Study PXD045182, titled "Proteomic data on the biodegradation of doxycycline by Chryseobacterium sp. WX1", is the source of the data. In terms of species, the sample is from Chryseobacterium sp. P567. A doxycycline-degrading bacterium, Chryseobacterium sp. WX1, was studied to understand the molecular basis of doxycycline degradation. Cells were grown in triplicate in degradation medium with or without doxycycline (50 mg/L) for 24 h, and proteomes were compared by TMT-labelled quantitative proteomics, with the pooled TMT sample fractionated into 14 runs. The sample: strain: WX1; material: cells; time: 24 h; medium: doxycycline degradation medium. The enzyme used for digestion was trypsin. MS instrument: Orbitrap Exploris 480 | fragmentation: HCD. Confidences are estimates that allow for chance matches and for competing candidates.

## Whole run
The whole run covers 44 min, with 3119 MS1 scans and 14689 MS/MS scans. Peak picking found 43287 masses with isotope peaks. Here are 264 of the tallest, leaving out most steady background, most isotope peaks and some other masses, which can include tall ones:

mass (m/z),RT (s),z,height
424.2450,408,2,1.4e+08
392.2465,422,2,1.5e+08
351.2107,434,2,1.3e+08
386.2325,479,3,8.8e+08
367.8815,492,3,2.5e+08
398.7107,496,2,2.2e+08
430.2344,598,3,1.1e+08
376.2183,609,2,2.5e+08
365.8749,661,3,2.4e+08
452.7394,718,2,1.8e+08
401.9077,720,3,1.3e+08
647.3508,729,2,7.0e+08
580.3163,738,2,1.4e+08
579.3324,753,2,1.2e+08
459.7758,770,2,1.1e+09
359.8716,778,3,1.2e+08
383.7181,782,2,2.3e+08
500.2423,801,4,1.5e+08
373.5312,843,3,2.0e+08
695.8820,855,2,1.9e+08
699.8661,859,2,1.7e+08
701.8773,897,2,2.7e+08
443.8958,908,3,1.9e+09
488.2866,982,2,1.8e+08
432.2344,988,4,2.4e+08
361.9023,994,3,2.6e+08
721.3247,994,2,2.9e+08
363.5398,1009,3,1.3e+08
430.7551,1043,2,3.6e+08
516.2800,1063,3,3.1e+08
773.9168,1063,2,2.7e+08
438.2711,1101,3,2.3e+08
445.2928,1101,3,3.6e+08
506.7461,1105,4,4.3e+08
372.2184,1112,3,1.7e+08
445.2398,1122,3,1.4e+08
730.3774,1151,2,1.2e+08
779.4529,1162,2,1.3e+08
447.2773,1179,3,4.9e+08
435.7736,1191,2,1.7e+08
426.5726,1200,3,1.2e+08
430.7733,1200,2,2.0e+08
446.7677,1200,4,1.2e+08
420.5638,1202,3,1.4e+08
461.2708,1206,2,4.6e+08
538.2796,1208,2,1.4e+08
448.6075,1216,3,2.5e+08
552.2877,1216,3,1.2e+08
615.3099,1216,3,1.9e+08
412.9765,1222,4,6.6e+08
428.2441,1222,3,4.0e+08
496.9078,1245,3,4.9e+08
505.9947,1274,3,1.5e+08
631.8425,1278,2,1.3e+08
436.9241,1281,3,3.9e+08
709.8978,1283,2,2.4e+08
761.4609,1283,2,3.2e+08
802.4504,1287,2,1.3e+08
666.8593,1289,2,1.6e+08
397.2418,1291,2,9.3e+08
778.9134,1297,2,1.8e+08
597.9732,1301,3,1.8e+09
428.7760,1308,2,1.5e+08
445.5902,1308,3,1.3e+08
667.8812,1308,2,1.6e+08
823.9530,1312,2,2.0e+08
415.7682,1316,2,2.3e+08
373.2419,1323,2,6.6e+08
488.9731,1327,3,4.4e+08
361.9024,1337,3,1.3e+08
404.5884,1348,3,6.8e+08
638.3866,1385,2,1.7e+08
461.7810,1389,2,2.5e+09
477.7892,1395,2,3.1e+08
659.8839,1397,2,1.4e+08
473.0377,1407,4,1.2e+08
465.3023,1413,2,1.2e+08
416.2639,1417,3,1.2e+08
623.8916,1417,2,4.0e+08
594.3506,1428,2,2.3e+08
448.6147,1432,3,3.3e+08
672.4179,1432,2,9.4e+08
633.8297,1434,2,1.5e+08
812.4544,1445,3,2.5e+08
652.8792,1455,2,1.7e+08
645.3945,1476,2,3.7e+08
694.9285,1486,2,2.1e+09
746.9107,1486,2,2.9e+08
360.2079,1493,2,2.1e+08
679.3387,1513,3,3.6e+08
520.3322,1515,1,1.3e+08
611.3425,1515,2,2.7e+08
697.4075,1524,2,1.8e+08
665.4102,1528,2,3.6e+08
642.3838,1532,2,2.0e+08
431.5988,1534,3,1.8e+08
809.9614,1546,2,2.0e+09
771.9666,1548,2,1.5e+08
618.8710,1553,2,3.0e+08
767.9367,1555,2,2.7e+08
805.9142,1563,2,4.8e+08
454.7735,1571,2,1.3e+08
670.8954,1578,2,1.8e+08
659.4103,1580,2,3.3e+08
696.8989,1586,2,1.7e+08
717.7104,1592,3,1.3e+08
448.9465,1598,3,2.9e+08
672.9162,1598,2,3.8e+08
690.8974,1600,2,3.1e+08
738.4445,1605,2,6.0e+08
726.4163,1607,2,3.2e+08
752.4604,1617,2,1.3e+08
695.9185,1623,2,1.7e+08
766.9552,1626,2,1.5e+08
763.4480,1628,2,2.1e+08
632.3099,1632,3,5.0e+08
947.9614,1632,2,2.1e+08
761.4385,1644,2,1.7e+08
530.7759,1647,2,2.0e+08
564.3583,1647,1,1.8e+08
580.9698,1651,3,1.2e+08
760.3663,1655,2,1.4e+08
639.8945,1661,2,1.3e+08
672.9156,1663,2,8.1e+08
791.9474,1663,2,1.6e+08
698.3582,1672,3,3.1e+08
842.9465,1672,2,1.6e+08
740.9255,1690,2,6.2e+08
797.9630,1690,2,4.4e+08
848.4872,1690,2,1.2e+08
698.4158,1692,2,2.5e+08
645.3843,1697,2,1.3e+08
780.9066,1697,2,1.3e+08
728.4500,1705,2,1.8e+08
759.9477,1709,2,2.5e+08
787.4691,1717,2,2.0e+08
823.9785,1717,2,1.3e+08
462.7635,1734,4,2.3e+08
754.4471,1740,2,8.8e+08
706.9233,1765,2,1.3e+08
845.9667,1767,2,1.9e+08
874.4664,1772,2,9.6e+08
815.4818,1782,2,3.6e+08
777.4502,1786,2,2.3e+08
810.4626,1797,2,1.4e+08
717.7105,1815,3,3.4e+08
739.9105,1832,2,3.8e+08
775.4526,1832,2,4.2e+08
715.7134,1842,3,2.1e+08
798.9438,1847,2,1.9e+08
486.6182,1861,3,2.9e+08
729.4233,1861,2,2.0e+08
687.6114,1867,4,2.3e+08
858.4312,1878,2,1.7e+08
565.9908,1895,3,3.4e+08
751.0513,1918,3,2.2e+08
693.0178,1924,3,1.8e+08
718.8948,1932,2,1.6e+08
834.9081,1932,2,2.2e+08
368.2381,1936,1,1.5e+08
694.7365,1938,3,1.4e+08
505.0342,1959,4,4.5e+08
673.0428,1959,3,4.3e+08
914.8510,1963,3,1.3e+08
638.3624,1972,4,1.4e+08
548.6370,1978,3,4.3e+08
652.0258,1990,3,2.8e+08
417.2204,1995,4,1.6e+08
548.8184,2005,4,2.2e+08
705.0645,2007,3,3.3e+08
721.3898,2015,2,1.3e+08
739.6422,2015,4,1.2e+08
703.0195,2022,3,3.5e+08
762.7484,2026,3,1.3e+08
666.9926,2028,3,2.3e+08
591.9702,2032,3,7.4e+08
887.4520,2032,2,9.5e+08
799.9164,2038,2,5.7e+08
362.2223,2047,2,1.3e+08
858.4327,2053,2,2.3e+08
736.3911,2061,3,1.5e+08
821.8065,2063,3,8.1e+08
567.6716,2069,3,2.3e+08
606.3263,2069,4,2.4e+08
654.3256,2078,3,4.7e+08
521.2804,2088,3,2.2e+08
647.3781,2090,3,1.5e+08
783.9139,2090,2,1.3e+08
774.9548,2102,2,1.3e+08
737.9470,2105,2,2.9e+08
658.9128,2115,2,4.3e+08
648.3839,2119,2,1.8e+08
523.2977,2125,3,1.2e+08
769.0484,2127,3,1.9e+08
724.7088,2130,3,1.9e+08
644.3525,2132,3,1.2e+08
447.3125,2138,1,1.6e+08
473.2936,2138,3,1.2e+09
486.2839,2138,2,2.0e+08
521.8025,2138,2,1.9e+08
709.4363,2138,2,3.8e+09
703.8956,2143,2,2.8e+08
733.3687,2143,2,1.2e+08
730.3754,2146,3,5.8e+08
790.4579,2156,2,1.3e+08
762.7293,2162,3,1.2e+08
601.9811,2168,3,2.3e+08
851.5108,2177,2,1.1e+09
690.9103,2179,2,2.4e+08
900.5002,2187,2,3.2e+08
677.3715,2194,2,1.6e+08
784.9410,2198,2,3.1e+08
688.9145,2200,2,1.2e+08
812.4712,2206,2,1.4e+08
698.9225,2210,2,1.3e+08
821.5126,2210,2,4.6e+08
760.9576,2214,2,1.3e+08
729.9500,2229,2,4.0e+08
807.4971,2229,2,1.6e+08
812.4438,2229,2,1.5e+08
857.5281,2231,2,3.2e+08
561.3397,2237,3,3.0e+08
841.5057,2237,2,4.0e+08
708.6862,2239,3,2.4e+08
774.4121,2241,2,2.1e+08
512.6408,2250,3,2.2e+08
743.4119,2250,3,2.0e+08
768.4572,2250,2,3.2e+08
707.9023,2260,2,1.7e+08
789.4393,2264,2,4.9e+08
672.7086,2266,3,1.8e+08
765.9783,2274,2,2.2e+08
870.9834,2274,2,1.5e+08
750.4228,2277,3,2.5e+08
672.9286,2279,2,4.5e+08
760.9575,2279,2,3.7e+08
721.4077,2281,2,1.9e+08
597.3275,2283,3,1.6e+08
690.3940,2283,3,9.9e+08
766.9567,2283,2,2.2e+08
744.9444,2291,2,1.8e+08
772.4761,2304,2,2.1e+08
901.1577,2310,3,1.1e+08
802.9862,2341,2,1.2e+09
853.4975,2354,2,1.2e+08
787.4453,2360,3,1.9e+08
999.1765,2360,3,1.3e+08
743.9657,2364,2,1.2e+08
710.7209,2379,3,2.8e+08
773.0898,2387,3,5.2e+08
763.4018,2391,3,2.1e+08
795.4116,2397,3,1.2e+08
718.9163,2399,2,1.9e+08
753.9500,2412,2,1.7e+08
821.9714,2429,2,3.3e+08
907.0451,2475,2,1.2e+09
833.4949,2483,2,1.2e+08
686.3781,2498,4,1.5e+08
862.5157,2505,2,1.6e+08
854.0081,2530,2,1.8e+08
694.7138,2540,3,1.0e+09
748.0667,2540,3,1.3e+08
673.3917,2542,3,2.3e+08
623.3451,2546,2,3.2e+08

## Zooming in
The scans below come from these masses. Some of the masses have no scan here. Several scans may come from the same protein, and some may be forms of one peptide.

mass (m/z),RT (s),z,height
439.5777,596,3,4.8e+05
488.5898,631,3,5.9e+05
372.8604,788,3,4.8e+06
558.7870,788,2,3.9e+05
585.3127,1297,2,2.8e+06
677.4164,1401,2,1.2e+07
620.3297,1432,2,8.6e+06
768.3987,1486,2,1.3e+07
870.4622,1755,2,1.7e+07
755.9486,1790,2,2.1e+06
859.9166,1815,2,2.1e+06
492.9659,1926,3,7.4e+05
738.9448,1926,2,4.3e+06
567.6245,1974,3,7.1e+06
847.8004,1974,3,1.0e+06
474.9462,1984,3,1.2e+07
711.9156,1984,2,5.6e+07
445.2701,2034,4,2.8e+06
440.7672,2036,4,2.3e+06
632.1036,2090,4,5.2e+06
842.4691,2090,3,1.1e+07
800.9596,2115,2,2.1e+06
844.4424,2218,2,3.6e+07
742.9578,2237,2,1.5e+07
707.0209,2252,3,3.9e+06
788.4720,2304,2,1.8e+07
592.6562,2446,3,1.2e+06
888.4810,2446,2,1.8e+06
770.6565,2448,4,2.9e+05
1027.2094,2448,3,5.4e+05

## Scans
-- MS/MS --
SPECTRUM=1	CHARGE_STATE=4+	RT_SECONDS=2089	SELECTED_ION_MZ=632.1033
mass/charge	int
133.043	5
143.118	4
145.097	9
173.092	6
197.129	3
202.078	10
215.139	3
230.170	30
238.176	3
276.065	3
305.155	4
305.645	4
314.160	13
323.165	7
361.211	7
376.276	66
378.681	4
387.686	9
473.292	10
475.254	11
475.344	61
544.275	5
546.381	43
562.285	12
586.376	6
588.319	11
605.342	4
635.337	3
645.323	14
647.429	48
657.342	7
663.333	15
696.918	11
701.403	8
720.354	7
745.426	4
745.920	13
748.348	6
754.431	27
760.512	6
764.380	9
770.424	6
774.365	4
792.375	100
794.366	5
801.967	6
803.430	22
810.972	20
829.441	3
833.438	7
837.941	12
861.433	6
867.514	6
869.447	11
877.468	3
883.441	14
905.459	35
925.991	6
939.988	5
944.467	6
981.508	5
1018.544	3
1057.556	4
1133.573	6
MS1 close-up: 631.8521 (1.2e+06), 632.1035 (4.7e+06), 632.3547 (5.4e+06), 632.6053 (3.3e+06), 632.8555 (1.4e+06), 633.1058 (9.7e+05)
Putative peptide: (tmt)-MNSTEILDK(tmt)DC(cam)LTAVK(tmt) (prob. 99%)
Source protein: Taurine catabolism dioxygenase TauD (EU348_10555, A0A411DMK7, Chryseobacterium indologenes)
Interpreted peaks:
immonium C(cam): 133.04
int(TA-CO): 145.10
int(TA): 173.09
int(LT-H2O): 197.13
int(LT): 215.14
intact tag: 230.17
y_2^2: 238.18
int(DC(cam)): 276.07
b_1: 361.21
y_1: 376.28
int(DK(tmt)): 473.29
b_2: 475.25
y_2: 475.34
b_3-H2O: 544.28
y_3: 546.38
b_3: 562.29
int(LDK(tmt)): 586.38
int(DK(tmt)D): 588.32
a_4: 635.34
b_4-H2O: 645.32
y_4: 647.43
b_4: 663.33
y_8^2: 696.92
int(LDK(tmt)D): 701.40
y_9-H2O^2: 745.43
b_9^2: 745.92
int(DK(tmt)DC(cam)): 748.35
y_9^2: 754.43
y_5: 760.51
a_5: 764.38
b_5-H2O: 774.37
b_5: 792.38
y_10-H2O^2: 801.97
b_10^2: 803.43
y_10^2: 810.97
y_11^2: 867.51
a_6: 877.47
b_11^2: 883.44
b_6: 905.46
b_12^2: 939.99
b_13-H2O^2: 981.51
b_7: 1018.54
b_8: 1133.57

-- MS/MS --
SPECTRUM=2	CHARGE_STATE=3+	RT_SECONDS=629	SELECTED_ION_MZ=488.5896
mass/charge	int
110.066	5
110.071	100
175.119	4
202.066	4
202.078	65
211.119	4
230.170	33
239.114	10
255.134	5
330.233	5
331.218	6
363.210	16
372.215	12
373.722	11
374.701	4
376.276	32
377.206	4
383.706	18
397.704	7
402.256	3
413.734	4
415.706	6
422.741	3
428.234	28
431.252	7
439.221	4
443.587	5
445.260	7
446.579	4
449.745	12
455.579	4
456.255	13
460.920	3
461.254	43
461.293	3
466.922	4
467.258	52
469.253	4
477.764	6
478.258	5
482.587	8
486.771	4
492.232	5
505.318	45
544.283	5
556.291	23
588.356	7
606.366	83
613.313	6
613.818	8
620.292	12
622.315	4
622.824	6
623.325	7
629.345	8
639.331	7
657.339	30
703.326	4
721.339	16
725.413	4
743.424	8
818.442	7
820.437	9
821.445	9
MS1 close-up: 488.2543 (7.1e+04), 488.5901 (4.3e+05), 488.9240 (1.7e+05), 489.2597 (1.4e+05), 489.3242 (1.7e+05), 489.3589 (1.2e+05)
Putative peptide: (tmt)-M(ox)N(deam)QTHTEK(tmt) (prob. 98%)
Source protein: Pyridoxamine 5'-phosphate oxidase (EU348_03595, A0A411DJ08, Chryseobacterium indologenes)
Interpreted peaks:
immonium H: 110.07
int(TH-CO): 211.12
intact tag: 230.17
int(TH): 239.11
y_4-H2O^2: 363.21
y_4^2: 372.22
y_1: 376.28
b_1: 377.21
y_5-H2O^2: 413.73
y_5^2: 422.74
b_2-CH4SO: 428.23
parent-CH4SO^3: 467.26
y_6-H2O^2: 477.76
y_6-NH3^2: 478.26
parent-H2O^3: 482.59
y_6^2: 486.77
b_2: 492.23
y_2: 505.32
y_7^2: 544.28
b_3-CH4SO: 556.29
y_3-H2O: 588.36
y_3: 606.37
b_3: 620.29
b_4-CH4SO: 657.34
b_4-H2O: 703.33
b_4: 721.34
y_4-H2O: 725.41
y_4: 743.42

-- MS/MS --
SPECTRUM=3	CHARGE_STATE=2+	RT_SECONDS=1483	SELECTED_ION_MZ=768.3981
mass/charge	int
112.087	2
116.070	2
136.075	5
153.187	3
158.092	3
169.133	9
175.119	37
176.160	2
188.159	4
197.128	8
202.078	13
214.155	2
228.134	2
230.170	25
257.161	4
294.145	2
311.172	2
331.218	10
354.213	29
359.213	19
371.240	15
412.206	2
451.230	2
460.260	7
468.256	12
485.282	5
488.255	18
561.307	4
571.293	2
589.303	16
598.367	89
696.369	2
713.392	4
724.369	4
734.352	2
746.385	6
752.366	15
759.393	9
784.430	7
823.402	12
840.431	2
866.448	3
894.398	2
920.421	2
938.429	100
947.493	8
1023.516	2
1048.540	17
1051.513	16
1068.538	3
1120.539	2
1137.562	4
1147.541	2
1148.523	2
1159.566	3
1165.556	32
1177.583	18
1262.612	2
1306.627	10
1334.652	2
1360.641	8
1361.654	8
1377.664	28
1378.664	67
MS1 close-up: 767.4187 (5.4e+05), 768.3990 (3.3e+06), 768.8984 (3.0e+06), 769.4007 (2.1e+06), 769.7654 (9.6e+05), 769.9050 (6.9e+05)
Putative peptide: (tmt)-EETYADINPVR (prob. 99%)
Source protein: tRNA-2-methylthio-N(6)-dimethylallyladenosine synthase (miaB, A0A411DPD6, Chryseobacterium indologenes)
Interpreted peaks:
immonium R-NH3: 112.09
immonium Y: 136.08
y_1-NH3: 158.09
int(PV-CO): 169.13
y_1: 175.12
int(PV): 197.13
int(IN): 228.13
intact tag: 230.17
y_2-NH3: 257.16
int(NPV): 311.17
a_1: 331.22
y_3-NH3: 354.21
b_1: 359.21
y_3: 371.24
a_2: 460.26
y_4-NH3: 468.26
y_4: 485.28
b_2: 488.26
a_3: 561.31
b_3-H2O: 571.29
b_3: 589.30
y_5: 598.37
y_6-NH3: 696.37
y_6: 713.39
a_4: 724.37
b_4-H2O: 734.35
b_4: 752.37
parent-H2O^2: 759.39
y_7: 784.43
b_5: 823.40
b_6-H2O: 920.42
b_6: 938.43
y_8: 947.49
a_7: 1023.52
y_9: 1048.54
b_7: 1051.51
a_8: 1137.56
b_8-H2O: 1147.54
b_8-NH3: 1148.52
y_10-H2O: 1159.57
b_8: 1165.56
y_10: 1177.58
b_9: 1262.61

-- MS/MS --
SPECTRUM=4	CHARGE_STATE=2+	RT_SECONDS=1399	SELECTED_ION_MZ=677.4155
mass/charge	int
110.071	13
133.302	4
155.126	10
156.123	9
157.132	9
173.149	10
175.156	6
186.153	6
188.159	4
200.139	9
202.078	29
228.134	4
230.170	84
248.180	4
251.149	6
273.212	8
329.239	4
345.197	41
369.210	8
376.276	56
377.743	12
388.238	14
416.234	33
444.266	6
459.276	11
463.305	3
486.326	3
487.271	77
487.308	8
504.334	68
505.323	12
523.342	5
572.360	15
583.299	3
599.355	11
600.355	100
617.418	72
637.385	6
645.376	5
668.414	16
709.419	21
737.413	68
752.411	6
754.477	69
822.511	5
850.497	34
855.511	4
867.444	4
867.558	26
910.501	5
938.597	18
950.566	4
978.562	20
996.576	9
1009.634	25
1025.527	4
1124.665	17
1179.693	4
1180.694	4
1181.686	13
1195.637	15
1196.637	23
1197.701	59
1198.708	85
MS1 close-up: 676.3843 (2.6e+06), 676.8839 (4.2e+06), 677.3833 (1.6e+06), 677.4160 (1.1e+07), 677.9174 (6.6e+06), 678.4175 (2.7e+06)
Putative peptide: (tmt)-DAALHLQK(tmt) (prob. 99%)
Source protein: Taurine catabolism dioxygenase TauD (EU348_10555, A0A411DMK7, Chryseobacterium indologenes)
Interpreted peaks:
immonium H: 110.07
intact tag: 230.17
int(LH): 251.15
b_1: 345.20
b_5^2: 369.21
y_1: 376.28
y_4^2: 377.74
a_2: 388.24
b_2: 416.23
a_3: 459.28
y_2-H2O: 486.33
b_3: 487.27
y_2-NH3: 487.31
y_2: 504.33
y_7^2: 505.32
a_4: 572.36
b_4: 600.36
y_3: 617.42
parent-H2O^2: 668.41
a_5: 709.42
b_5: 737.41
y_4: 754.48
b_6: 850.50
y_5: 867.56
y_6: 938.60
a_7: 950.57
b_7: 978.56
y_7: 1009.63

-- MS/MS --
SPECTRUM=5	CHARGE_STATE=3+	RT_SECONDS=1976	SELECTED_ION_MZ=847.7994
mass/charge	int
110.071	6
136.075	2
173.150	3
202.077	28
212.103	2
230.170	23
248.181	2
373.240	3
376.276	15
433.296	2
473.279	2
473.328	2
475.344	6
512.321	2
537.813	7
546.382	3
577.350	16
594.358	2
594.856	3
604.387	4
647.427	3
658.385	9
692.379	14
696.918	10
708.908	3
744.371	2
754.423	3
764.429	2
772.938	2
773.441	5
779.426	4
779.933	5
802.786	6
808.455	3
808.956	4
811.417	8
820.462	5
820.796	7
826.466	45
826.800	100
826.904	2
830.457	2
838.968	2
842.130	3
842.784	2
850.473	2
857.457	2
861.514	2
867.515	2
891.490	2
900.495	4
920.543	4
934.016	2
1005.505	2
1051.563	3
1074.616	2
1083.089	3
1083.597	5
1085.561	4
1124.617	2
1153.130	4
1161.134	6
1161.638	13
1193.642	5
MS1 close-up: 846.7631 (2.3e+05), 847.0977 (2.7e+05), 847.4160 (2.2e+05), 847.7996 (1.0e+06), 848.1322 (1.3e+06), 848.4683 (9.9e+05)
Against scan 1, the neutral mass is about 15.99 Da heavier. The peaks in common include scan 1's y_1, y_2, y_3, y_4, y_8^2 and y_11^2.
Putative peptide: (tmt)-M(ox)NSTEILDK(tmt)DC(cam)LTAVK(tmt) (prob. 90%)
Source protein: Taurine catabolism dioxygenase TauD (EU348_10555, A0A411DMK7, Chryseobacterium indologenes)
Interpreted peaks:
intact tag: 230.17
y_1: 376.28
y_2: 475.34
y_3: 546.38
y_4: 647.43
y_8^2: 696.92
b_5-CH4SO: 744.37
parent-CH4SO^3: 826.47
parent-CH4SO^3 isotope: 826.80
parent-NH3^3: 842.13
b_6-CH4SO: 857.46
y_11^2: 867.52
y_6: 920.54
y_15^2: 1083.09
y_15^2 isotope: 1083.60
b_8-CH4SO: 1085.56

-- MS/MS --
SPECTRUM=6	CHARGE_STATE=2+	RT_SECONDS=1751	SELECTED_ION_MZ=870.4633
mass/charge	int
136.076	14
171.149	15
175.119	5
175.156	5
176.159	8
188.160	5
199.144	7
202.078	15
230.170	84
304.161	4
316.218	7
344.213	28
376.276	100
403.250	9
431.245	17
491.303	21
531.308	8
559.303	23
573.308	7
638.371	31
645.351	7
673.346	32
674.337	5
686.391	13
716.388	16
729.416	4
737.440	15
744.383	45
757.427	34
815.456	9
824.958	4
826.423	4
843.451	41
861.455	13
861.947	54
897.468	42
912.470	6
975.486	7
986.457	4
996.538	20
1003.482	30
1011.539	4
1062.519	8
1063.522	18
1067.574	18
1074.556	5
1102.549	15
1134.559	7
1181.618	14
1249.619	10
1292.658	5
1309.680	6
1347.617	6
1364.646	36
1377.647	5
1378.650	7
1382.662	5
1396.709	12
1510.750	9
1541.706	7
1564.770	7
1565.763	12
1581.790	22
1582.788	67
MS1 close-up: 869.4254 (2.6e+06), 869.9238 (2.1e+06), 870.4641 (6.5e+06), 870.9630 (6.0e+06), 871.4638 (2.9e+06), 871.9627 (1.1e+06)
Putative peptide: (tmt)-NSQNAVC(cam)VFDK(tmt) (prob. 99%)
Source protein: tRNA-2-methylthio-N(6)-dimethylallyladenosine synthase (miaB, A0A411DPD6, Chryseobacterium indologenes)
Interpreted peaks:
intact tag: 230.17
a_1: 316.22
b_1: 344.21
y_1: 376.28
a_2: 403.25
b_2: 431.25
y_2: 491.30
a_3: 531.31
b_3: 559.30
y_3: 638.37
a_4: 645.35
b_4: 673.35
a_5: 716.39
y_4: 737.44
b_5: 744.38
a_6: 815.46
b_6-NH3: 826.42
b_6: 843.45
parent-H2O^2: 861.46
parent-NH3^2: 861.95
y_5: 897.47
a_7: 975.49
b_7-NH3: 986.46
y_6: 996.54
b_7: 1003.48
y_7: 1067.57
a_8: 1074.56
b_8: 1102.55
y_8: 1181.62
b_9: 1249.62
y_9-NH3: 1292.66
y_9: 1309.68
b_10-NH3: 1347.62
b_10: 1364.65
y_10: 1396.71

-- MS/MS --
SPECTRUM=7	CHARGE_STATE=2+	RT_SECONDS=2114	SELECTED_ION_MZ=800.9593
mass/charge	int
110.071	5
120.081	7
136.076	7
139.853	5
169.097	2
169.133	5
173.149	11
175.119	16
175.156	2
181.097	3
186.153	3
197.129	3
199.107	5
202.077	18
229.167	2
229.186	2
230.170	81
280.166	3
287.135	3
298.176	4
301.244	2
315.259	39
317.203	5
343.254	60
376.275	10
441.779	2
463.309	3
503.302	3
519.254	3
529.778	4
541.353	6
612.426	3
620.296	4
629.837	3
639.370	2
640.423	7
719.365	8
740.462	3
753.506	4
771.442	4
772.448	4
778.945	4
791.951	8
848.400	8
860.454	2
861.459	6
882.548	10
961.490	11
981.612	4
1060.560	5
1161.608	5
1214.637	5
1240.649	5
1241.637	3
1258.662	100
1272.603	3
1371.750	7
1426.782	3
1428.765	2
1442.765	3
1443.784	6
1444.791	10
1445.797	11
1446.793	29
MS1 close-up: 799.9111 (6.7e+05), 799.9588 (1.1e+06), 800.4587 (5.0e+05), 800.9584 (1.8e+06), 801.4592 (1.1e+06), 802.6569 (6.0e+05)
Putative peptide: (tmt)-LPTVIEVTSQER (prob. 99%)
Source protein: Taurine catabolism dioxygenase TauD (EU348_10555, A0A411DMK7, Chryseobacterium indologenes)
Interpreted peaks:
y_1: 175.12
int(PT-H2O): 181.10
int(PT): 199.11
intact tag: 230.17
int(PTV-H2O): 280.17
y_2-NH3: 287.14
int(PTV): 298.18
a_1: 315.26
b_1: 343.25
y_4: 519.25
b_3: 541.35
a_4: 612.43
y_5: 620.30
y_11^2: 629.84
int(PTVIEV): 639.37
b_4: 640.42
y_6: 719.37
b_5: 753.51
parent-H2O^2: 791.95
y_7: 848.40
b_6: 882.55
y_8: 961.49
b_7: 981.61
y_9: 1060.56
y_10: 1161.61
y_11-H2O: 1240.65
y_11-NH3: 1241.64
y_11: 1258.66
b_11: 1426.78

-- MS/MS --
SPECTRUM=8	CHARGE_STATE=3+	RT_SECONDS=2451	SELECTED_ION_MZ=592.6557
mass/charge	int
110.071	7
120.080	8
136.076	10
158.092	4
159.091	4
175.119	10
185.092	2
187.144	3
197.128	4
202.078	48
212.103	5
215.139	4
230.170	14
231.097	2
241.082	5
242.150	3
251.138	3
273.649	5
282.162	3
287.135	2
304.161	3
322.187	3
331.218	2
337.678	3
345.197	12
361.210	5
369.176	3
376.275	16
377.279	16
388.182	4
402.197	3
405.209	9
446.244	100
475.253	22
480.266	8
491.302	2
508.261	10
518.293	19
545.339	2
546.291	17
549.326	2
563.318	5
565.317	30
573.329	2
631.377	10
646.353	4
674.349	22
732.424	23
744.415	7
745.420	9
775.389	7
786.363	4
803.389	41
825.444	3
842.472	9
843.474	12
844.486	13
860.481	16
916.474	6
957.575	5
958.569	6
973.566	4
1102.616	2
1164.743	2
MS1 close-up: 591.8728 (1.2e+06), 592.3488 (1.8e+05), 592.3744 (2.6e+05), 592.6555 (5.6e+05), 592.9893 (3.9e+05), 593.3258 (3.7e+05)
Putative peptide: (tmt)-MNAQELQTLLTER (prob. 99%)
Source protein: Uncharacterized protein (EU348_01230, A0A411DHP2, Chryseobacterium indologenes)
Interpreted peaks:
y_1-NH3: 158.09
y_1: 175.12
intact tag: 230.17
y_4-NH3^2: 251.14
y_2-NH3: 287.14
y_2: 304.16
b_1: 361.21
y_3-NH3: 388.18
y_3: 405.21
b_2: 475.25
y_4: 518.29
b_3: 546.29
y_5: 631.38
a_4: 646.35
b_4: 674.35
y_6: 732.42
b_5-NH3: 786.36
b_5: 803.39
y_7-H2O: 842.47
y_7: 860.48
b_6: 916.47
y_8: 973.57
y_9: 1102.62

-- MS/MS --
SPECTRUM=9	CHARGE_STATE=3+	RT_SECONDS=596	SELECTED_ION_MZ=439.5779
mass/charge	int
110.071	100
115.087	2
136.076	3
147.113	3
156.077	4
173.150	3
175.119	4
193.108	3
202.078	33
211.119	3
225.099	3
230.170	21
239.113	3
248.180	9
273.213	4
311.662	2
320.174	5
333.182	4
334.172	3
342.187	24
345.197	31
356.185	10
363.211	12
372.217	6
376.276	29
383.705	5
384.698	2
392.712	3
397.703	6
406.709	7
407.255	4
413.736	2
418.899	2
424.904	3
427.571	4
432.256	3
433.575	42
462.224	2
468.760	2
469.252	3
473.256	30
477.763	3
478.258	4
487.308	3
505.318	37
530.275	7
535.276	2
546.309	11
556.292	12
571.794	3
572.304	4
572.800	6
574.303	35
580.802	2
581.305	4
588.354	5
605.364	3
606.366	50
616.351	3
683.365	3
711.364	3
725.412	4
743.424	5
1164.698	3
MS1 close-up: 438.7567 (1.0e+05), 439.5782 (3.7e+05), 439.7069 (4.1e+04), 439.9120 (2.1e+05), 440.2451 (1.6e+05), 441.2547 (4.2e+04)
Against scan 2, this peptide measures about 147.04 Da lighter. Shared peaks include scan 2's y_1, y_2, y_3, y_4 and y_4^2. Moved by the same mass: scan 2's b_2 to 345.20 (b_1 here), b_3 to 473.26 (b_2 here), b_4 to 574.30 (b_3 here).
Putative peptide: (tmt)-N(deam)QTHTEK(tmt) (prob. 99%)
Source protein: Pyridoxamine 5'-phosphate oxidase (EU348_03595, A0A411DJ08, Chryseobacterium indologenes)
Interpreted peaks:
immonium H: 110.07
int(TH-CO): 211.12
intact tag: 230.17
int(TH): 239.11
b_1: 345.20
b_4^2: 356.19
y_4-H2O^2: 363.21
y_4^2: 372.22
y_1: 376.28
b_5-H2O^2: 397.70
b_5^2: 406.71
y_5-H2O^2: 413.74
parent-H2O^3: 433.58
b_6-H2O^2: 462.22
b_2: 473.26
y_6-H2O^2: 477.76
y_6-NH3^2: 478.26
y_2-H2O: 487.31
y_2: 505.32
a_3: 546.31
b_3-H2O: 556.29
b_3: 574.30
y_3-H2O: 588.35
y_3: 606.37
a_4: 683.37
b_4: 711.36
y_4-H2O: 725.41
y_4: 743.42

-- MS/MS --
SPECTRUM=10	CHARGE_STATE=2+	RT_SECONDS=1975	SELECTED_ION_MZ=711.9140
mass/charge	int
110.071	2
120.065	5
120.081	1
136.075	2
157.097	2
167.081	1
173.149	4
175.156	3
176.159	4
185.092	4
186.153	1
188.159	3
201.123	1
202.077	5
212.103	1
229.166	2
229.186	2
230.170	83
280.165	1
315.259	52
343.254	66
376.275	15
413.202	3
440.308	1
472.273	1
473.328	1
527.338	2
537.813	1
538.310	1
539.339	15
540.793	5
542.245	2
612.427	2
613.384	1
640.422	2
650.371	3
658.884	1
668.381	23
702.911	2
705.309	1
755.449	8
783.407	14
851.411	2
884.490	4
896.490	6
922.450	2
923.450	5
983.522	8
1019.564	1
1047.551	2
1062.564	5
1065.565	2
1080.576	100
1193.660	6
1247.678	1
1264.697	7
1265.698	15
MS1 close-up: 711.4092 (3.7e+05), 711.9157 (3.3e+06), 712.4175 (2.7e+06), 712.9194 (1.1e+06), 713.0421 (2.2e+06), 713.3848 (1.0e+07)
Putative peptide: (tmt)-IPSIDEYK(tmt) (prob. 99%)
Source protein: Bifunctional aconitate hydratase 2/2-methylisocitrate dehydratase (EU348_13130, A0A411DP37, Chryseobacterium indologenes)
Interpreted peaks:
immonium Y: 136.08
int(PS-CO): 157.10
int(PS-H2O): 167.08
int(PS): 185.09
int(SI): 201.12
intact tag: 230.17
a_1: 315.26
b_1: 343.25
y_1: 376.28
int(PSID): 413.20
b_2: 440.31
b_3: 527.34
y_2: 539.34
y_7^2: 540.79
int(PSIDE): 542.25
a_4: 612.43
b_4: 640.42
y_3-H2O: 650.37
y_3: 668.38
parent-H2O^2: 702.91
int(PSIDEY): 705.31
b_5: 755.45
y_4: 783.41
b_6: 884.49
y_5: 896.49
y_6: 983.52
a_7: 1019.56
b_7: 1047.55
y_7-H2O: 1062.56
y_7: 1080.58

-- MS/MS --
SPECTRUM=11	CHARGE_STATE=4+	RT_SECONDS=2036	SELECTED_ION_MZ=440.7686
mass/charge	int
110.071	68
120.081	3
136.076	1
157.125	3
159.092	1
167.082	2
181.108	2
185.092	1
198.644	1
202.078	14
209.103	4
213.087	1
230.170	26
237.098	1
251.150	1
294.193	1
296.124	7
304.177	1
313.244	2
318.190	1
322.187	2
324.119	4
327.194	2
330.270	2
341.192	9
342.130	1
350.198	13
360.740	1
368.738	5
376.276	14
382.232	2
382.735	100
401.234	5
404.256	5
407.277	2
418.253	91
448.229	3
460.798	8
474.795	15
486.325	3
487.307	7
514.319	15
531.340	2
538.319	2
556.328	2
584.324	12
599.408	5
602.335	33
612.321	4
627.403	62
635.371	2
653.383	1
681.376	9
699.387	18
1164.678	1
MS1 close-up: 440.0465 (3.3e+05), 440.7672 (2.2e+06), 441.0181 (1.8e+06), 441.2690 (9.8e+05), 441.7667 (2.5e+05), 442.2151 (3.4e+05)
Putative peptide: (tmt)-GGGLIHAIIPDE(-h2o)K(tmt) (prob. 65%); alternatively (tmt)-GGGLIHAIIPD(-h2o)EK(tmt) (prob. 25%)
Source protein: Taurine catabolism dioxygenase TauD (EU348_10555, A0A411DMK7, Chryseobacterium indologenes)
Interpreted peaks (best match):
immonium H: 110.07
int(HA-CO): 181.11
int(PD-CO): 185.09
int(HA): 209.10
int(PD): 213.09
intact tag: 230.17
int(IH): 251.15
int(IHA): 322.19
int(PDE(-h2o)): 324.12
y_4-H2O^2: 341.19
y_4^2: 350.20
y_1: 376.28
b_6^2: 382.74
b_3: 401.23
b_7^2: 418.25
b_8^2: 474.80
a_4: 486.33
y_2: 487.31
b_4: 514.32
b_9^2: 531.34
y_3-H2O: 584.32
a_5: 599.41
y_3: 602.34
b_5: 627.40
y_4-H2O: 681.38
y_4: 699.39

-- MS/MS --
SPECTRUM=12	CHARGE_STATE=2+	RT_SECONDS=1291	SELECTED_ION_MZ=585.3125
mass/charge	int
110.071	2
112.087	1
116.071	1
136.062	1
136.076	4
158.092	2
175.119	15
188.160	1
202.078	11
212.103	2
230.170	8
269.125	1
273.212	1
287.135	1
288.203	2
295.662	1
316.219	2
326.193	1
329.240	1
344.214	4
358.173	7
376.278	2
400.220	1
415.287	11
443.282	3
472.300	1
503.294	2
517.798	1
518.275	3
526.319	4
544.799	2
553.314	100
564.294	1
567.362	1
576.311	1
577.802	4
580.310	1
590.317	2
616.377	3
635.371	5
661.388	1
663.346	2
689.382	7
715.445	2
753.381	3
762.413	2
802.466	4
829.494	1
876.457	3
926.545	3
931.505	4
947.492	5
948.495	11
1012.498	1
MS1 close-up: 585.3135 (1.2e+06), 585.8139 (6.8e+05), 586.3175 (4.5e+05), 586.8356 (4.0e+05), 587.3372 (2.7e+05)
Putative peptide: (tmt)-NVM(ox)YLER (prob. 99%)
Source protein: Bifunctional aconitate hydratase 2/2-methylisocitrate dehydratase (EU348_13130, A0A411DP37, Chryseobacterium indologenes)
Interpreted peaks:
immonium R-NH3: 112.09
immonium Y: 136.08
y_1-NH3: 158.09
y_1: 175.12
intact tag: 230.17
y_2-NH3: 287.14
a_1: 316.22
b_1: 344.21
y_3-NH3: 400.22
a_2: 415.29
b_2: 443.28
b_3-CH4SO: 526.32
parent-CH4SO^2: 553.31
parent-H2O^2: 576.31
y_4: 580.31
b_3: 590.32
y_5-CH4SO: 663.35
b_4-CH4SO: 689.38
b_4: 753.38
y_6-CH4SO: 762.41
b_5-CH4SO: 802.47
b_6-CH4SO: 931.51

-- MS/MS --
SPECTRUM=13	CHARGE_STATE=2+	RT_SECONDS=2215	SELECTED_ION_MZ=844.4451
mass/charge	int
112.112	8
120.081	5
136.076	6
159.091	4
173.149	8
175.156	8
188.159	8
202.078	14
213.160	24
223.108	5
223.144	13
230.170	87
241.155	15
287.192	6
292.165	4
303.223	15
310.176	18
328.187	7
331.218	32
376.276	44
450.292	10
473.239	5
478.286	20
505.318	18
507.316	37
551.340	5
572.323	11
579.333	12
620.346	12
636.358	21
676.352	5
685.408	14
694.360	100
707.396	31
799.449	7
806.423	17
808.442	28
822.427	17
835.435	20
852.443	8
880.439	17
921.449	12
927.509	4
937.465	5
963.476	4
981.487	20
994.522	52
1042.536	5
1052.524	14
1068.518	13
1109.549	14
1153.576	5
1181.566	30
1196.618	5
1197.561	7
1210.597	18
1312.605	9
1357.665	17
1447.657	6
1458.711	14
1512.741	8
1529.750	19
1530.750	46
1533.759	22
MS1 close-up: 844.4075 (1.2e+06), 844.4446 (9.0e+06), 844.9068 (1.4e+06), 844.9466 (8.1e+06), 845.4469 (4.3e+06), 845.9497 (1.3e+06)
Putative peptide: (tmt)-TFTDWTAEMK(tmt) (prob. 99%)
Source protein: Bifunctional aconitate hydratase 2/2-methylisocitrate dehydratase (EU348_13130, A0A411DP37, Chryseobacterium indologenes)
Interpreted peaks:
immonium F: 120.08
immonium W: 159.09
intact tag: 230.17
a_1: 303.22
b_1: 331.22
y_1: 376.28
a_2: 450.29
b_2: 478.29
y_2: 507.32
a_3: 551.34
b_3: 579.33
y_3: 636.36
b_4-H2O: 676.35
b_4: 694.36
y_4: 707.40
y_5: 808.44
parent-H2O^2: 835.44
a_5: 852.44
b_5: 880.44
b_6-H2O: 963.48
b_6: 981.49
y_6: 994.52
b_7: 1052.52
y_7: 1109.55
a_8: 1153.58
b_8: 1181.57
y_8: 1210.60
b_9: 1312.61
y_9: 1357.67

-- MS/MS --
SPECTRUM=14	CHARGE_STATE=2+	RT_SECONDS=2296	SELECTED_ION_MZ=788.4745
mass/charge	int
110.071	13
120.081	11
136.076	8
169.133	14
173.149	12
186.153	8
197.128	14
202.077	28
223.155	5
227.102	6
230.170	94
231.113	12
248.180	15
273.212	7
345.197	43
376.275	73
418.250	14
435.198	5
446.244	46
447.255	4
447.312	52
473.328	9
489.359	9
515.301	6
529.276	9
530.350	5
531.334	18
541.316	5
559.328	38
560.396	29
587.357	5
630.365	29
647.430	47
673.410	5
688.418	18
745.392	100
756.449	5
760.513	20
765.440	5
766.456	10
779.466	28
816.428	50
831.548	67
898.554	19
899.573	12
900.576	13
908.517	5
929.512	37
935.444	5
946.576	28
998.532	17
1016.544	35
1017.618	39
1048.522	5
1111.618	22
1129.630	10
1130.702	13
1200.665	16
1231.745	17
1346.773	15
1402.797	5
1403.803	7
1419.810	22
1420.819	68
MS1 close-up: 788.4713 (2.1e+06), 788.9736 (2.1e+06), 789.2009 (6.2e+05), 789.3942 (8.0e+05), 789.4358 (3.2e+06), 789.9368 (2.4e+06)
Putative peptide: (tmt)-DTIADALSIAK(tmt) (prob. 99%)
Source protein: Antirepresssor protein RebB (EU348_03245, A0A411DIT8, Chryseobacterium indologenes)
Interpreted peaks:
intact tag: 230.17
b_1: 345.20
y_1: 376.28
a_2: 418.25
b_2: 446.24
y_2: 447.31
a_3: 531.33
b_3-H2O: 541.32
b_3: 559.33
y_3: 560.40
b_4: 630.37
y_4: 647.43
b_5: 745.39
y_5: 760.51
parent-H2O^2: 779.47
b_6: 816.43
y_6: 831.55
b_7: 929.51
y_7: 946.58
b_8-H2O: 998.53
b_8: 1016.54
y_8: 1017.62
b_9-H2O: 1111.62
b_9: 1129.63
y_9: 1130.70
b_10: 1200.67
y_10: 1231.75

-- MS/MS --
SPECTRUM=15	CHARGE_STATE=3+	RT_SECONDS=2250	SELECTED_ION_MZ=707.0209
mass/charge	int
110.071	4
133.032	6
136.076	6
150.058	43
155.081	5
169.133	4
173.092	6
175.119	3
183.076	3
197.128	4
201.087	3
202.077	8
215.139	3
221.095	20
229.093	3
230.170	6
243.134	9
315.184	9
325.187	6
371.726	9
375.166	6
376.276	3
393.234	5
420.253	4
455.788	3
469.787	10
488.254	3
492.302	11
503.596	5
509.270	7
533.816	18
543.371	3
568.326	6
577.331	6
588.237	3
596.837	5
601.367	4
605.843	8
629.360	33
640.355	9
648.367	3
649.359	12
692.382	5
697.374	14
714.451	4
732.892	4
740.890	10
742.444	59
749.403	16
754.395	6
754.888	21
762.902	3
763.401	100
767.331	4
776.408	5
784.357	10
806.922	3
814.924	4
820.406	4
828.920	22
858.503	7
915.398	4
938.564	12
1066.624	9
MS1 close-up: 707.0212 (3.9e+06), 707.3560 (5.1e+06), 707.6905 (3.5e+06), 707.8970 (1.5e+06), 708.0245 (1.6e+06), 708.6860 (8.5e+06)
Putative peptide: (tmt)-YVHLPVQSGSNNMLEAM (prob. 99%)
Source protein: tRNA-2-methylthio-N(6)-dimethylallyladenosine synthase (miaB, A0A411DPD6, Chryseobacterium indologenes)
Interpreted peaks:
immonium H: 110.07
immonium Y: 136.08
y_1: 150.06
int(PV-CO): 169.13
int(EA-CO): 173.09
int(EA-H2O): 183.08
int(PV): 197.13
int(EA): 201.09
int(LE-CO): 215.14
y_2: 221.10
int(NN): 229.09
intact tag: 230.17
int(LE): 243.13
b_3^2: 315.18
int(PVQ): 325.19
b_4^2: 371.73
b_1: 393.23
b_5^2: 420.25
b_6^2: 469.79
b_2: 492.30
b_7^2: 533.82
b_8-H2O^2: 568.33
b_8^2: 577.33
b_9-H2O^2: 596.84
a_3: 601.37
b_9^2: 605.84
b_3: 629.36
b_10-H2O^2: 640.36
b_10^2: 649.36
b_11-H2O^2: 697.37
a_4: 714.45
b_4: 742.44
b_12-H2O^2: 754.40
b_12-NH3^2: 754.89
b_12^2: 763.40
b_13-NH3^2: 820.41
b_13^2: 828.92
b_6: 938.56
b_7: 1066.62

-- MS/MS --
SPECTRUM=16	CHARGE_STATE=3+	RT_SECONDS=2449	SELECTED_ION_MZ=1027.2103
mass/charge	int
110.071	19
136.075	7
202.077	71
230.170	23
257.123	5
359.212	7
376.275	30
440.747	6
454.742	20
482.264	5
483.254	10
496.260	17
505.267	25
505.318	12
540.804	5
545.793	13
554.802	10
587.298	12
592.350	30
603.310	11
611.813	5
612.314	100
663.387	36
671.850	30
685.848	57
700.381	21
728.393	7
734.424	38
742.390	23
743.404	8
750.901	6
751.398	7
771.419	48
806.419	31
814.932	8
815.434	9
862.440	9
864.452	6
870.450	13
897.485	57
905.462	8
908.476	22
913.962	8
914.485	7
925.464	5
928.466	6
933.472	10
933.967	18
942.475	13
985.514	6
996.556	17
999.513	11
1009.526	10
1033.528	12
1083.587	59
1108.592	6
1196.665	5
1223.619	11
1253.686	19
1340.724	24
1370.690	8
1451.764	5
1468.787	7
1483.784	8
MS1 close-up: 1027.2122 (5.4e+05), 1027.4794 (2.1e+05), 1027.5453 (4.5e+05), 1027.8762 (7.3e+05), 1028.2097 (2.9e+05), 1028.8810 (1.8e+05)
Putative peptide: (tmt)-ENNLAHTVDFLQQSGISVYAASEK(tmt) (prob. 99%)
Source protein: 23S rRNA (Guanosine(2251)-2'-O)-methyltransferase RlmB (rlmB, A0A411DJB4, Chryseobacterium indologenes)
Interpreted peaks:
immonium H: 110.07
immonium Y: 136.08
intact tag: 230.17
int(QQ): 257.12
b_1: 359.21
y_1: 376.28
b_6^2: 454.74
b_7-H2O^2: 496.26
b_7^2: 505.27
y_2: 505.32
b_8-H2O^2: 545.79
b_8^2: 554.80
b_3: 587.30
y_3: 592.35
b_9-H2O^2: 603.31
b_9^2: 612.31
y_4: 663.39
b_10^2: 685.85
b_4: 700.38
y_5: 734.42
b_11^2: 742.39
b_5: 771.42
b_12^2: 806.42
b_13^2: 870.45
y_6: 897.49
b_6: 908.48
b_14^2: 913.96
b_15-H2O^2: 933.47
b_15-NH3^2: 933.97
b_15^2: 942.48
y_7: 996.56
b_7: 1009.53
b_17-H2O^2: 1033.53
y_8: 1083.59
b_8: 1108.59
y_9: 1196.67
b_9: 1223.62
y_10: 1253.69
y_11: 1340.72
b_10: 1370.69
y_12-NH3: 1451.76
y_12: 1468.79
b_11: 1483.78

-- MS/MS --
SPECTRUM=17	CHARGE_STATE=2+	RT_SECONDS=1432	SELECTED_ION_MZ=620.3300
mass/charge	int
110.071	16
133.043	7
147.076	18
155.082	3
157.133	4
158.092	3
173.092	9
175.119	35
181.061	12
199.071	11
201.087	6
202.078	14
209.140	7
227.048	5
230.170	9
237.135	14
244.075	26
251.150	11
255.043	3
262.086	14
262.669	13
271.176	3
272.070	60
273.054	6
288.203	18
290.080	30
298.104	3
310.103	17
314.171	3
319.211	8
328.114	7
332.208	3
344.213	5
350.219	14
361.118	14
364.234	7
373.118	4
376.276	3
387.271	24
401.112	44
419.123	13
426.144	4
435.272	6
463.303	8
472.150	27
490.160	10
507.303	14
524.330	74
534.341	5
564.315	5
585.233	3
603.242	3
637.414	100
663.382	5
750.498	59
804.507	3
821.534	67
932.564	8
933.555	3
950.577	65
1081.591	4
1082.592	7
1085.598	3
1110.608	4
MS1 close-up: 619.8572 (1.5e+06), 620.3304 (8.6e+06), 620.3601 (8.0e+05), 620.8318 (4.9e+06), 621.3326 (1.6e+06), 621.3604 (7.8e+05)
Putative peptide: EC(cam)EAIIHVLR (prob. 99%)
Source protein: Ribosome-binding ATPase YchF (ychF, A0A411DMJ1, Chryseobacterium indologenes)
Interpreted peaks:
immonium H: 110.07
immonium C(cam): 133.04
y_1-NH3: 158.09
int(EA-CO): 173.09
y_1: 175.12
int(EA): 201.09
int(HV-CO): 209.14
int(HV): 237.14
int(IH): 251.15
a_2: 262.09
y_2-NH3: 271.18
b_2-H2O: 272.07
y_2: 288.20
b_2: 290.08
int(EAI): 314.17
y_5^2: 319.21
int(IHV): 350.22
int(C(cam)EA): 361.12
int(IIH): 364.23
y_3: 387.27
b_3-H2O: 401.11
b_3: 419.12
int(AIIH): 435.27
int(IIHV): 463.30
b_4-H2O: 472.15
b_4: 490.16
y_4-NH3: 507.30
y_4: 524.33
b_5-H2O: 585.23
b_5: 603.24
y_5: 637.41
y_6: 750.50
y_7-NH3: 804.51
y_7: 821.53
y_8-H2O: 932.56
y_8-NH3: 933.56
y_8: 950.58
y_9: 1110.61

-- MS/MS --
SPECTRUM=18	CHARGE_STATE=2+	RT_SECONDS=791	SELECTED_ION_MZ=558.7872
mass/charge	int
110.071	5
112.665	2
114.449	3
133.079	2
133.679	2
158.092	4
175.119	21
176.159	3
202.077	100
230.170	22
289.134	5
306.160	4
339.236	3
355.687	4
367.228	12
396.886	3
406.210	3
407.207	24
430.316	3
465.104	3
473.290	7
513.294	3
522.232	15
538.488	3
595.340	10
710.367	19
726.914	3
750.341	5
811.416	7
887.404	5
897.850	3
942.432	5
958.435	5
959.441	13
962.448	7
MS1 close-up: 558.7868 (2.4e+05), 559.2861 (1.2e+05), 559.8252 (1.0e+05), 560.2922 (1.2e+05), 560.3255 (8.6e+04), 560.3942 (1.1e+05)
Putative peptide: (tmt)-HIDDTMR (prob. 95%)
Source protein: L-aspartate oxidase (nadB, A0A411DR77, Chryseobacterium indologenes)
Interpreted peaks:
immonium H: 110.07
y_1-NH3: 158.09
y_1: 175.12
intact tag: 230.17
y_2-NH3: 289.13
y_2: 306.16
a_1: 339.24
b_4^2: 355.69
b_1: 367.23
b_5^2: 406.21
y_3: 407.21
y_4: 522.23
b_3: 595.34
b_4: 710.37
y_6: 750.34
b_5: 811.42

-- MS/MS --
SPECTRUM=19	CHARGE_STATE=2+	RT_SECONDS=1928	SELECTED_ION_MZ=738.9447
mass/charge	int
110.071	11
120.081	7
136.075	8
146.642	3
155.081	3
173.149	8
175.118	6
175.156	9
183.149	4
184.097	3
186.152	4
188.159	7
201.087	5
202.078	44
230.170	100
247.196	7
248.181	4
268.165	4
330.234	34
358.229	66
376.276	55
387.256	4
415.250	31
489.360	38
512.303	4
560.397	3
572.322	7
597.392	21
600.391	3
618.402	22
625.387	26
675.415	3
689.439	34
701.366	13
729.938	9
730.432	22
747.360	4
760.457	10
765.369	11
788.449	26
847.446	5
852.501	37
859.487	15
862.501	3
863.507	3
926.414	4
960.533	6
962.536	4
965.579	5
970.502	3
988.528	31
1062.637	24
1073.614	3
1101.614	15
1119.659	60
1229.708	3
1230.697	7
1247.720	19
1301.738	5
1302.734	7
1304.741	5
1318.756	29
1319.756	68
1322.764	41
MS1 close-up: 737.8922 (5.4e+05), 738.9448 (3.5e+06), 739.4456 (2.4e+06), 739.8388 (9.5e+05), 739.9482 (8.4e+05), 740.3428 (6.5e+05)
Putative peptide: (tmt)-QGPIYAELK(tmt) (prob. 99%)
Source protein: 23S rRNA (Guanosine(2251)-2'-O)-methyltransferase RlmB (rlmB, A0A411DJB4, Chryseobacterium indologenes)
Interpreted peaks:
immonium Y: 136.08
int(GP): 155.08
int(AE): 201.09
intact tag: 230.17
int(GPI): 268.17
a_1: 330.23
b_1: 358.23
y_1: 376.28
a_2: 387.26
b_2: 415.25
y_2: 489.36
b_3: 512.30
a_4: 597.39
y_3-H2O: 600.39
y_3: 618.40
b_4: 625.39
y_4: 689.44
parent-H2O^2: 729.94
parent-NH3^2: 730.43
a_5: 760.46
b_5: 788.45
y_5: 852.50
b_6: 859.49
a_7: 960.53
y_6: 965.58
b_7: 988.53
y_7: 1062.64
a_8: 1073.61
b_8: 1101.61
y_8: 1119.66

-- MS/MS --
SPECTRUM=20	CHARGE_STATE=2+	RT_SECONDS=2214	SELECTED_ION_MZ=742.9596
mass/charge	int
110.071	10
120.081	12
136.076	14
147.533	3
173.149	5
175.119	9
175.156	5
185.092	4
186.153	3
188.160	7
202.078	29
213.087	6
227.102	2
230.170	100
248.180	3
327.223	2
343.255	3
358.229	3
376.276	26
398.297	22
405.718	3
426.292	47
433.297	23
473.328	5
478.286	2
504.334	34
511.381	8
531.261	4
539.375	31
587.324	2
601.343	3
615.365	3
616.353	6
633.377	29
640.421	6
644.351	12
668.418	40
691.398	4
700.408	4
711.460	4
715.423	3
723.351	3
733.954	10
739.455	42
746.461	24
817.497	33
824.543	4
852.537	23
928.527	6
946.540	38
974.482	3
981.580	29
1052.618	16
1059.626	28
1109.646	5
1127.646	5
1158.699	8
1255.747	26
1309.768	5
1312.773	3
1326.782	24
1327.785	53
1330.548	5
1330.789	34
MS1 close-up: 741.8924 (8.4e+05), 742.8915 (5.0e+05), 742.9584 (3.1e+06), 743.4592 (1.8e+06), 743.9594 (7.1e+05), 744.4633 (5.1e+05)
Putative peptide: (tmt)-PVIEAIEAGK(tmt) (prob. 99%)
Source protein: 23S rRNA (Guanosine(2251)-2'-O)-methyltransferase RlmB (rlmB, A0A411DJB4, Chryseobacterium indologenes)
Interpreted peaks:
intact tag: 230.17
b_1: 327.22
y_1: 376.28
a_2: 398.30
b_2: 426.29
y_2: 433.30
y_3: 504.33
a_3: 511.38
b_3: 539.38
y_4-H2O: 615.37
y_4-NH3: 616.35
y_4: 633.38
a_4: 640.42
b_4: 668.42
a_5: 711.46
parent-H2O^2: 733.95
b_5: 739.46
y_5: 746.46
y_6: 817.50
a_6: 824.54
b_6: 852.54
y_7-H2O: 928.53
y_7: 946.54
b_7: 981.58
b_8: 1052.62
y_8: 1059.63
b_9: 1109.65
y_9: 1158.70

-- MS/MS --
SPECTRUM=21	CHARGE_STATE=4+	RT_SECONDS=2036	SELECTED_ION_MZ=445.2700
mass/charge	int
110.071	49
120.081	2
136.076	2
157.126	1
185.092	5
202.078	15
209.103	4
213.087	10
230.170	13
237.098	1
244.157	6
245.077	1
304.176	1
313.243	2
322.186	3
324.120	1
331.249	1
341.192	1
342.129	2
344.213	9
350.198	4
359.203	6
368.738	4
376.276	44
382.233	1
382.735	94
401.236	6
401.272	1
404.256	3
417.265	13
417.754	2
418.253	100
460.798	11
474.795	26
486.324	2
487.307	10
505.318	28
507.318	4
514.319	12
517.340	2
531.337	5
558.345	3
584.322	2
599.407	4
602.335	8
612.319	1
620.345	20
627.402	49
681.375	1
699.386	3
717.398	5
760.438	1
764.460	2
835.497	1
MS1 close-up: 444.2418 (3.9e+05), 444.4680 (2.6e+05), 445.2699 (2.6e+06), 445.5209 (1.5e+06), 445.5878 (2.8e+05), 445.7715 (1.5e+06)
Putative peptide: (tmt)-GGGLIHAIIPDEK(tmt) (prob. 99%)
Source protein: Taurine catabolism dioxygenase TauD (EU348_10555, A0A411DMK7, Chryseobacterium indologenes)
Interpreted peaks:
immonium H: 110.07
int(PD-CO): 185.09
int(HA): 209.10
int(PD): 213.09
intact tag: 230.17
y_2-H2O^2: 244.16
int(DE): 245.08
int(IHA): 322.19
int(PDE-H2O): 324.12
int(PDE): 342.13
b_2: 344.21
y_4-H2O^2: 350.20
y_4^2: 359.20
y_1: 376.28
b_6^2: 382.74
b_3: 401.24
b_7^2: 418.25
b_8^2: 474.80
a_4: 486.32
y_2-H2O: 487.31
y_2: 505.32
b_4: 514.32
b_9^2: 531.34
a_5: 599.41
y_3-H2O: 602.34
y_3: 620.35
b_5: 627.40
y_4-H2O: 699.39
y_4: 717.40
b_6: 764.46
b_7: 835.50

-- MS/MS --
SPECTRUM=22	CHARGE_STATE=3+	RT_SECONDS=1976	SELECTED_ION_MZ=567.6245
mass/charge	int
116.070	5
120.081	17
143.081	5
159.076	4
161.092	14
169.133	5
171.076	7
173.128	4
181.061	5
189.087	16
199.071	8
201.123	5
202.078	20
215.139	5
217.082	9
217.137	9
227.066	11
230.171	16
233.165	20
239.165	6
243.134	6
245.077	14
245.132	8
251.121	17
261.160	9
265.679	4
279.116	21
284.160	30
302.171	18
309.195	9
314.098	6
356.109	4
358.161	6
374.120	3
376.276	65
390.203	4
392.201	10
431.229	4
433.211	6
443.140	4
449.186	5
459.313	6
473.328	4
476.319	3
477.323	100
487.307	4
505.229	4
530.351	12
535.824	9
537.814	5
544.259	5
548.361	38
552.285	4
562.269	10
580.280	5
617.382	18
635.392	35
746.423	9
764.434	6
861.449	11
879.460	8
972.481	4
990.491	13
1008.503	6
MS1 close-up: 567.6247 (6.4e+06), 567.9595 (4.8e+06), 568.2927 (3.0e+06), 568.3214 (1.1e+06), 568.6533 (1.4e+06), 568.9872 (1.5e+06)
Putative peptide: TSIMFIEDESATK(tmt) (prob. 99%)
Source protein: Pyridoxamine 5'-phosphate oxidase (EU348_03595, A0A411DJ08, Chryseobacterium indologenes)
Interpreted peaks:
immonium F: 120.08
int(SA): 159.08
a_2: 161.09
b_2-H2O: 171.08
int(SI-CO): 173.13
b_2: 189.09
int(ES-H2O): 199.07
int(SI): 201.12
int(IE-CO): 215.14
int(ES): 217.08
int(IM-CO): 217.14
int(ED-H2O): 227.07
intact tag: 230.17
int(FI-CO): 233.17
y_2^2: 239.17
int(IE): 243.13
int(ED): 245.08
int(IM): 245.13
int(MF-CO): 251.12
int(FI): 261.16
y_3-H2O^2: 265.68
int(MF): 279.12
b_3-H2O: 284.16
b_3: 302.17
y_4-H2O^2: 309.20
int(EDE-H2O): 356.11
int(IED): 358.16
int(EDE): 374.12
y_1: 376.28
int(FIE): 390.20
int(IMF): 392.20
y_6-H2O^2: 431.23
b_4: 433.21
y_2-H2O: 459.31
y_2: 477.32
int(FIED): 505.23
y_3-H2O: 530.35
y_3: 548.36
a_5: 552.29
b_5-H2O: 562.27
b_5: 580.28
y_4-H2O: 617.38
y_4: 635.39
y_5-H2O: 746.42
y_5: 764.43
y_6-H2O: 861.45
y_6: 879.46
y_7-H2O: 990.49
y_7: 1008.50

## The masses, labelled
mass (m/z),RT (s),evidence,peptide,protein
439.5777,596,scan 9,(tmt)-N(deam)QTHTEK(tmt),Pyridoxamine 5'-phosphate oxidase (A0A411DJ08)
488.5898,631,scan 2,(tmt)-M(ox)N(deam)QTHTEK(tmt),Pyridoxamine 5'-phosphate oxidase (A0A411DJ08)
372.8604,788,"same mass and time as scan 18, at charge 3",(tmt)-HIDDTMR,nadB
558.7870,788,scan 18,(tmt)-HIDDTMR,nadB
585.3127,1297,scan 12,(tmt)-NVM(ox)YLER,Bifunctional aconitate hydratase 2/2-methylisocitrate dehydratase (A0A411DP37)
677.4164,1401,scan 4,(tmt)-DAALHLQK(tmt),Taurine catabolism dioxygenase TauD (A0A411DMK7)
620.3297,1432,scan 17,EC(cam)EAIIHVLR,ychF
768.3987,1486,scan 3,(tmt)-EETYADINPVR,miaB
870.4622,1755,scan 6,(tmt)-NSQNAVC(cam)VFDK(tmt),miaB
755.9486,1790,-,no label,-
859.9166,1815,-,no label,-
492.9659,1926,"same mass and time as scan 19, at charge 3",(tmt)-QGPIYAELK(tmt),rlmB
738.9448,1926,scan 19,(tmt)-QGPIYAELK(tmt),rlmB
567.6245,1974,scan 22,TSIMFIEDESATK(tmt),Pyridoxamine 5'-phosphate oxidase (A0A411DJ08)
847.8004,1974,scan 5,(tmt)-M(ox)NSTEILDK(tmt)DC(cam)LTAVK(tmt),Taurine catabolism dioxygenase TauD (A0A411DMK7)
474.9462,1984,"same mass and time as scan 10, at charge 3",(tmt)-IPSIDEYK(tmt),Bifunctional aconitate hydratase 2/2-methylisocitrate dehydratase (A0A411DP37)
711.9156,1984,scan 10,(tmt)-IPSIDEYK(tmt),Bifunctional aconitate hydratase 2/2-methylisocitrate dehydratase (A0A411DP37)
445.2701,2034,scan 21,(tmt)-GGGLIHAIIPDEK(tmt),Taurine catabolism dioxygenase TauD (A0A411DMK7)
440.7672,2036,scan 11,(tmt)-GGGLIHAIIPDE(-h2o)K(tmt) (site uncertain),Taurine catabolism dioxygenase TauD (A0A411DMK7)
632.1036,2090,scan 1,(tmt)-MNSTEILDK(tmt)DC(cam)LTAVK(tmt),Taurine catabolism dioxygenase TauD (A0A411DMK7)
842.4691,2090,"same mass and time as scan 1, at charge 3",(tmt)-MNSTEILDK(tmt)DC(cam)LTAVK(tmt),Taurine catabolism dioxygenase TauD (A0A411DMK7)
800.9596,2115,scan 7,(tmt)-LPTVIEVTSQER,Taurine catabolism dioxygenase TauD (A0A411DMK7)
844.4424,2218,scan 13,(tmt)-TFTDWTAEMK(tmt),Bifunctional aconitate hydratase 2/2-methylisocitrate dehydratase (A0A411DP37)
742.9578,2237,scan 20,(tmt)-PVIEAIEAGK(tmt),rlmB
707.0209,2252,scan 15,(tmt)-YVHLPVQSGSNNMLEAM,miaB
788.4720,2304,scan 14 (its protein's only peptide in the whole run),(tmt)-DTIADALSIAK(tmt),Antirepresssor protein RebB (A0A411DIT8) (rests on one peptide)
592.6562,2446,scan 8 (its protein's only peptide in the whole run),(tmt)-MNAQELQTLLTER,Uncharacterized protein (A0A411DHP2) (rests on one peptide)
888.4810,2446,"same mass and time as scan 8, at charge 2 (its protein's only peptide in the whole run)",(tmt)-MNAQELQTLLTER,Uncharacterized protein (A0A411DHP2) (rests on one peptide)
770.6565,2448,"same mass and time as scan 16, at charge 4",(tmt)-ENNLAHTVDFLQQSGISVYAASEK(tmt),rlmB
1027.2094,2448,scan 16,(tmt)-ENNLAHTVDFLQQSGISVYAASEK(tmt),rlmB

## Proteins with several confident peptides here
- Scans 1, 4, 5, 7, 11 and 21: 4 peptides of Taurine catabolism dioxygenase TauD (EU348_10555, A0A411DMK7, Chryseobacterium indologenes). These scans cover residues 1-16, 18-29, 34-41 and 141-153 of its 365 residues.
- Scans 2, 9 and 22: 3 peptides of Pyridoxamine 5'-phosphate oxidase (EU348_03595, A0A411DJ08, Chryseobacterium indologenes). These scans cover residues 1-8 and 72-84 of its 172 residues.
- Scans 3, 6 and 15: 3 peptides of tRNA-2-methylthio-N(6)-dimethylallyladenosine synthase (miaB, A0A411DPD6, Chryseobacterium indologenes). These scans cover residues 153-163, 296-312 and 440-450 of its 478 residues.
- Scans 10, 12 and 13: 3 peptides of Bifunctional aconitate hydratase 2/2-methylisocitrate dehydratase (EU348_13130, A0A411DP37, Chryseobacterium indologenes). These scans cover residues 623-632, 831-837 and 896-903 of its 927 residues.
- Scans 16, 19 and 20: 3 peptides of 23S rRNA (Guanosine(2251)-2'-O)-methyltransferase RlmB (rlmB, A0A411DJB4, Chryseobacterium indologenes). These scans cover residues 11-20, 32-40 and 154-177 of its 249 residues.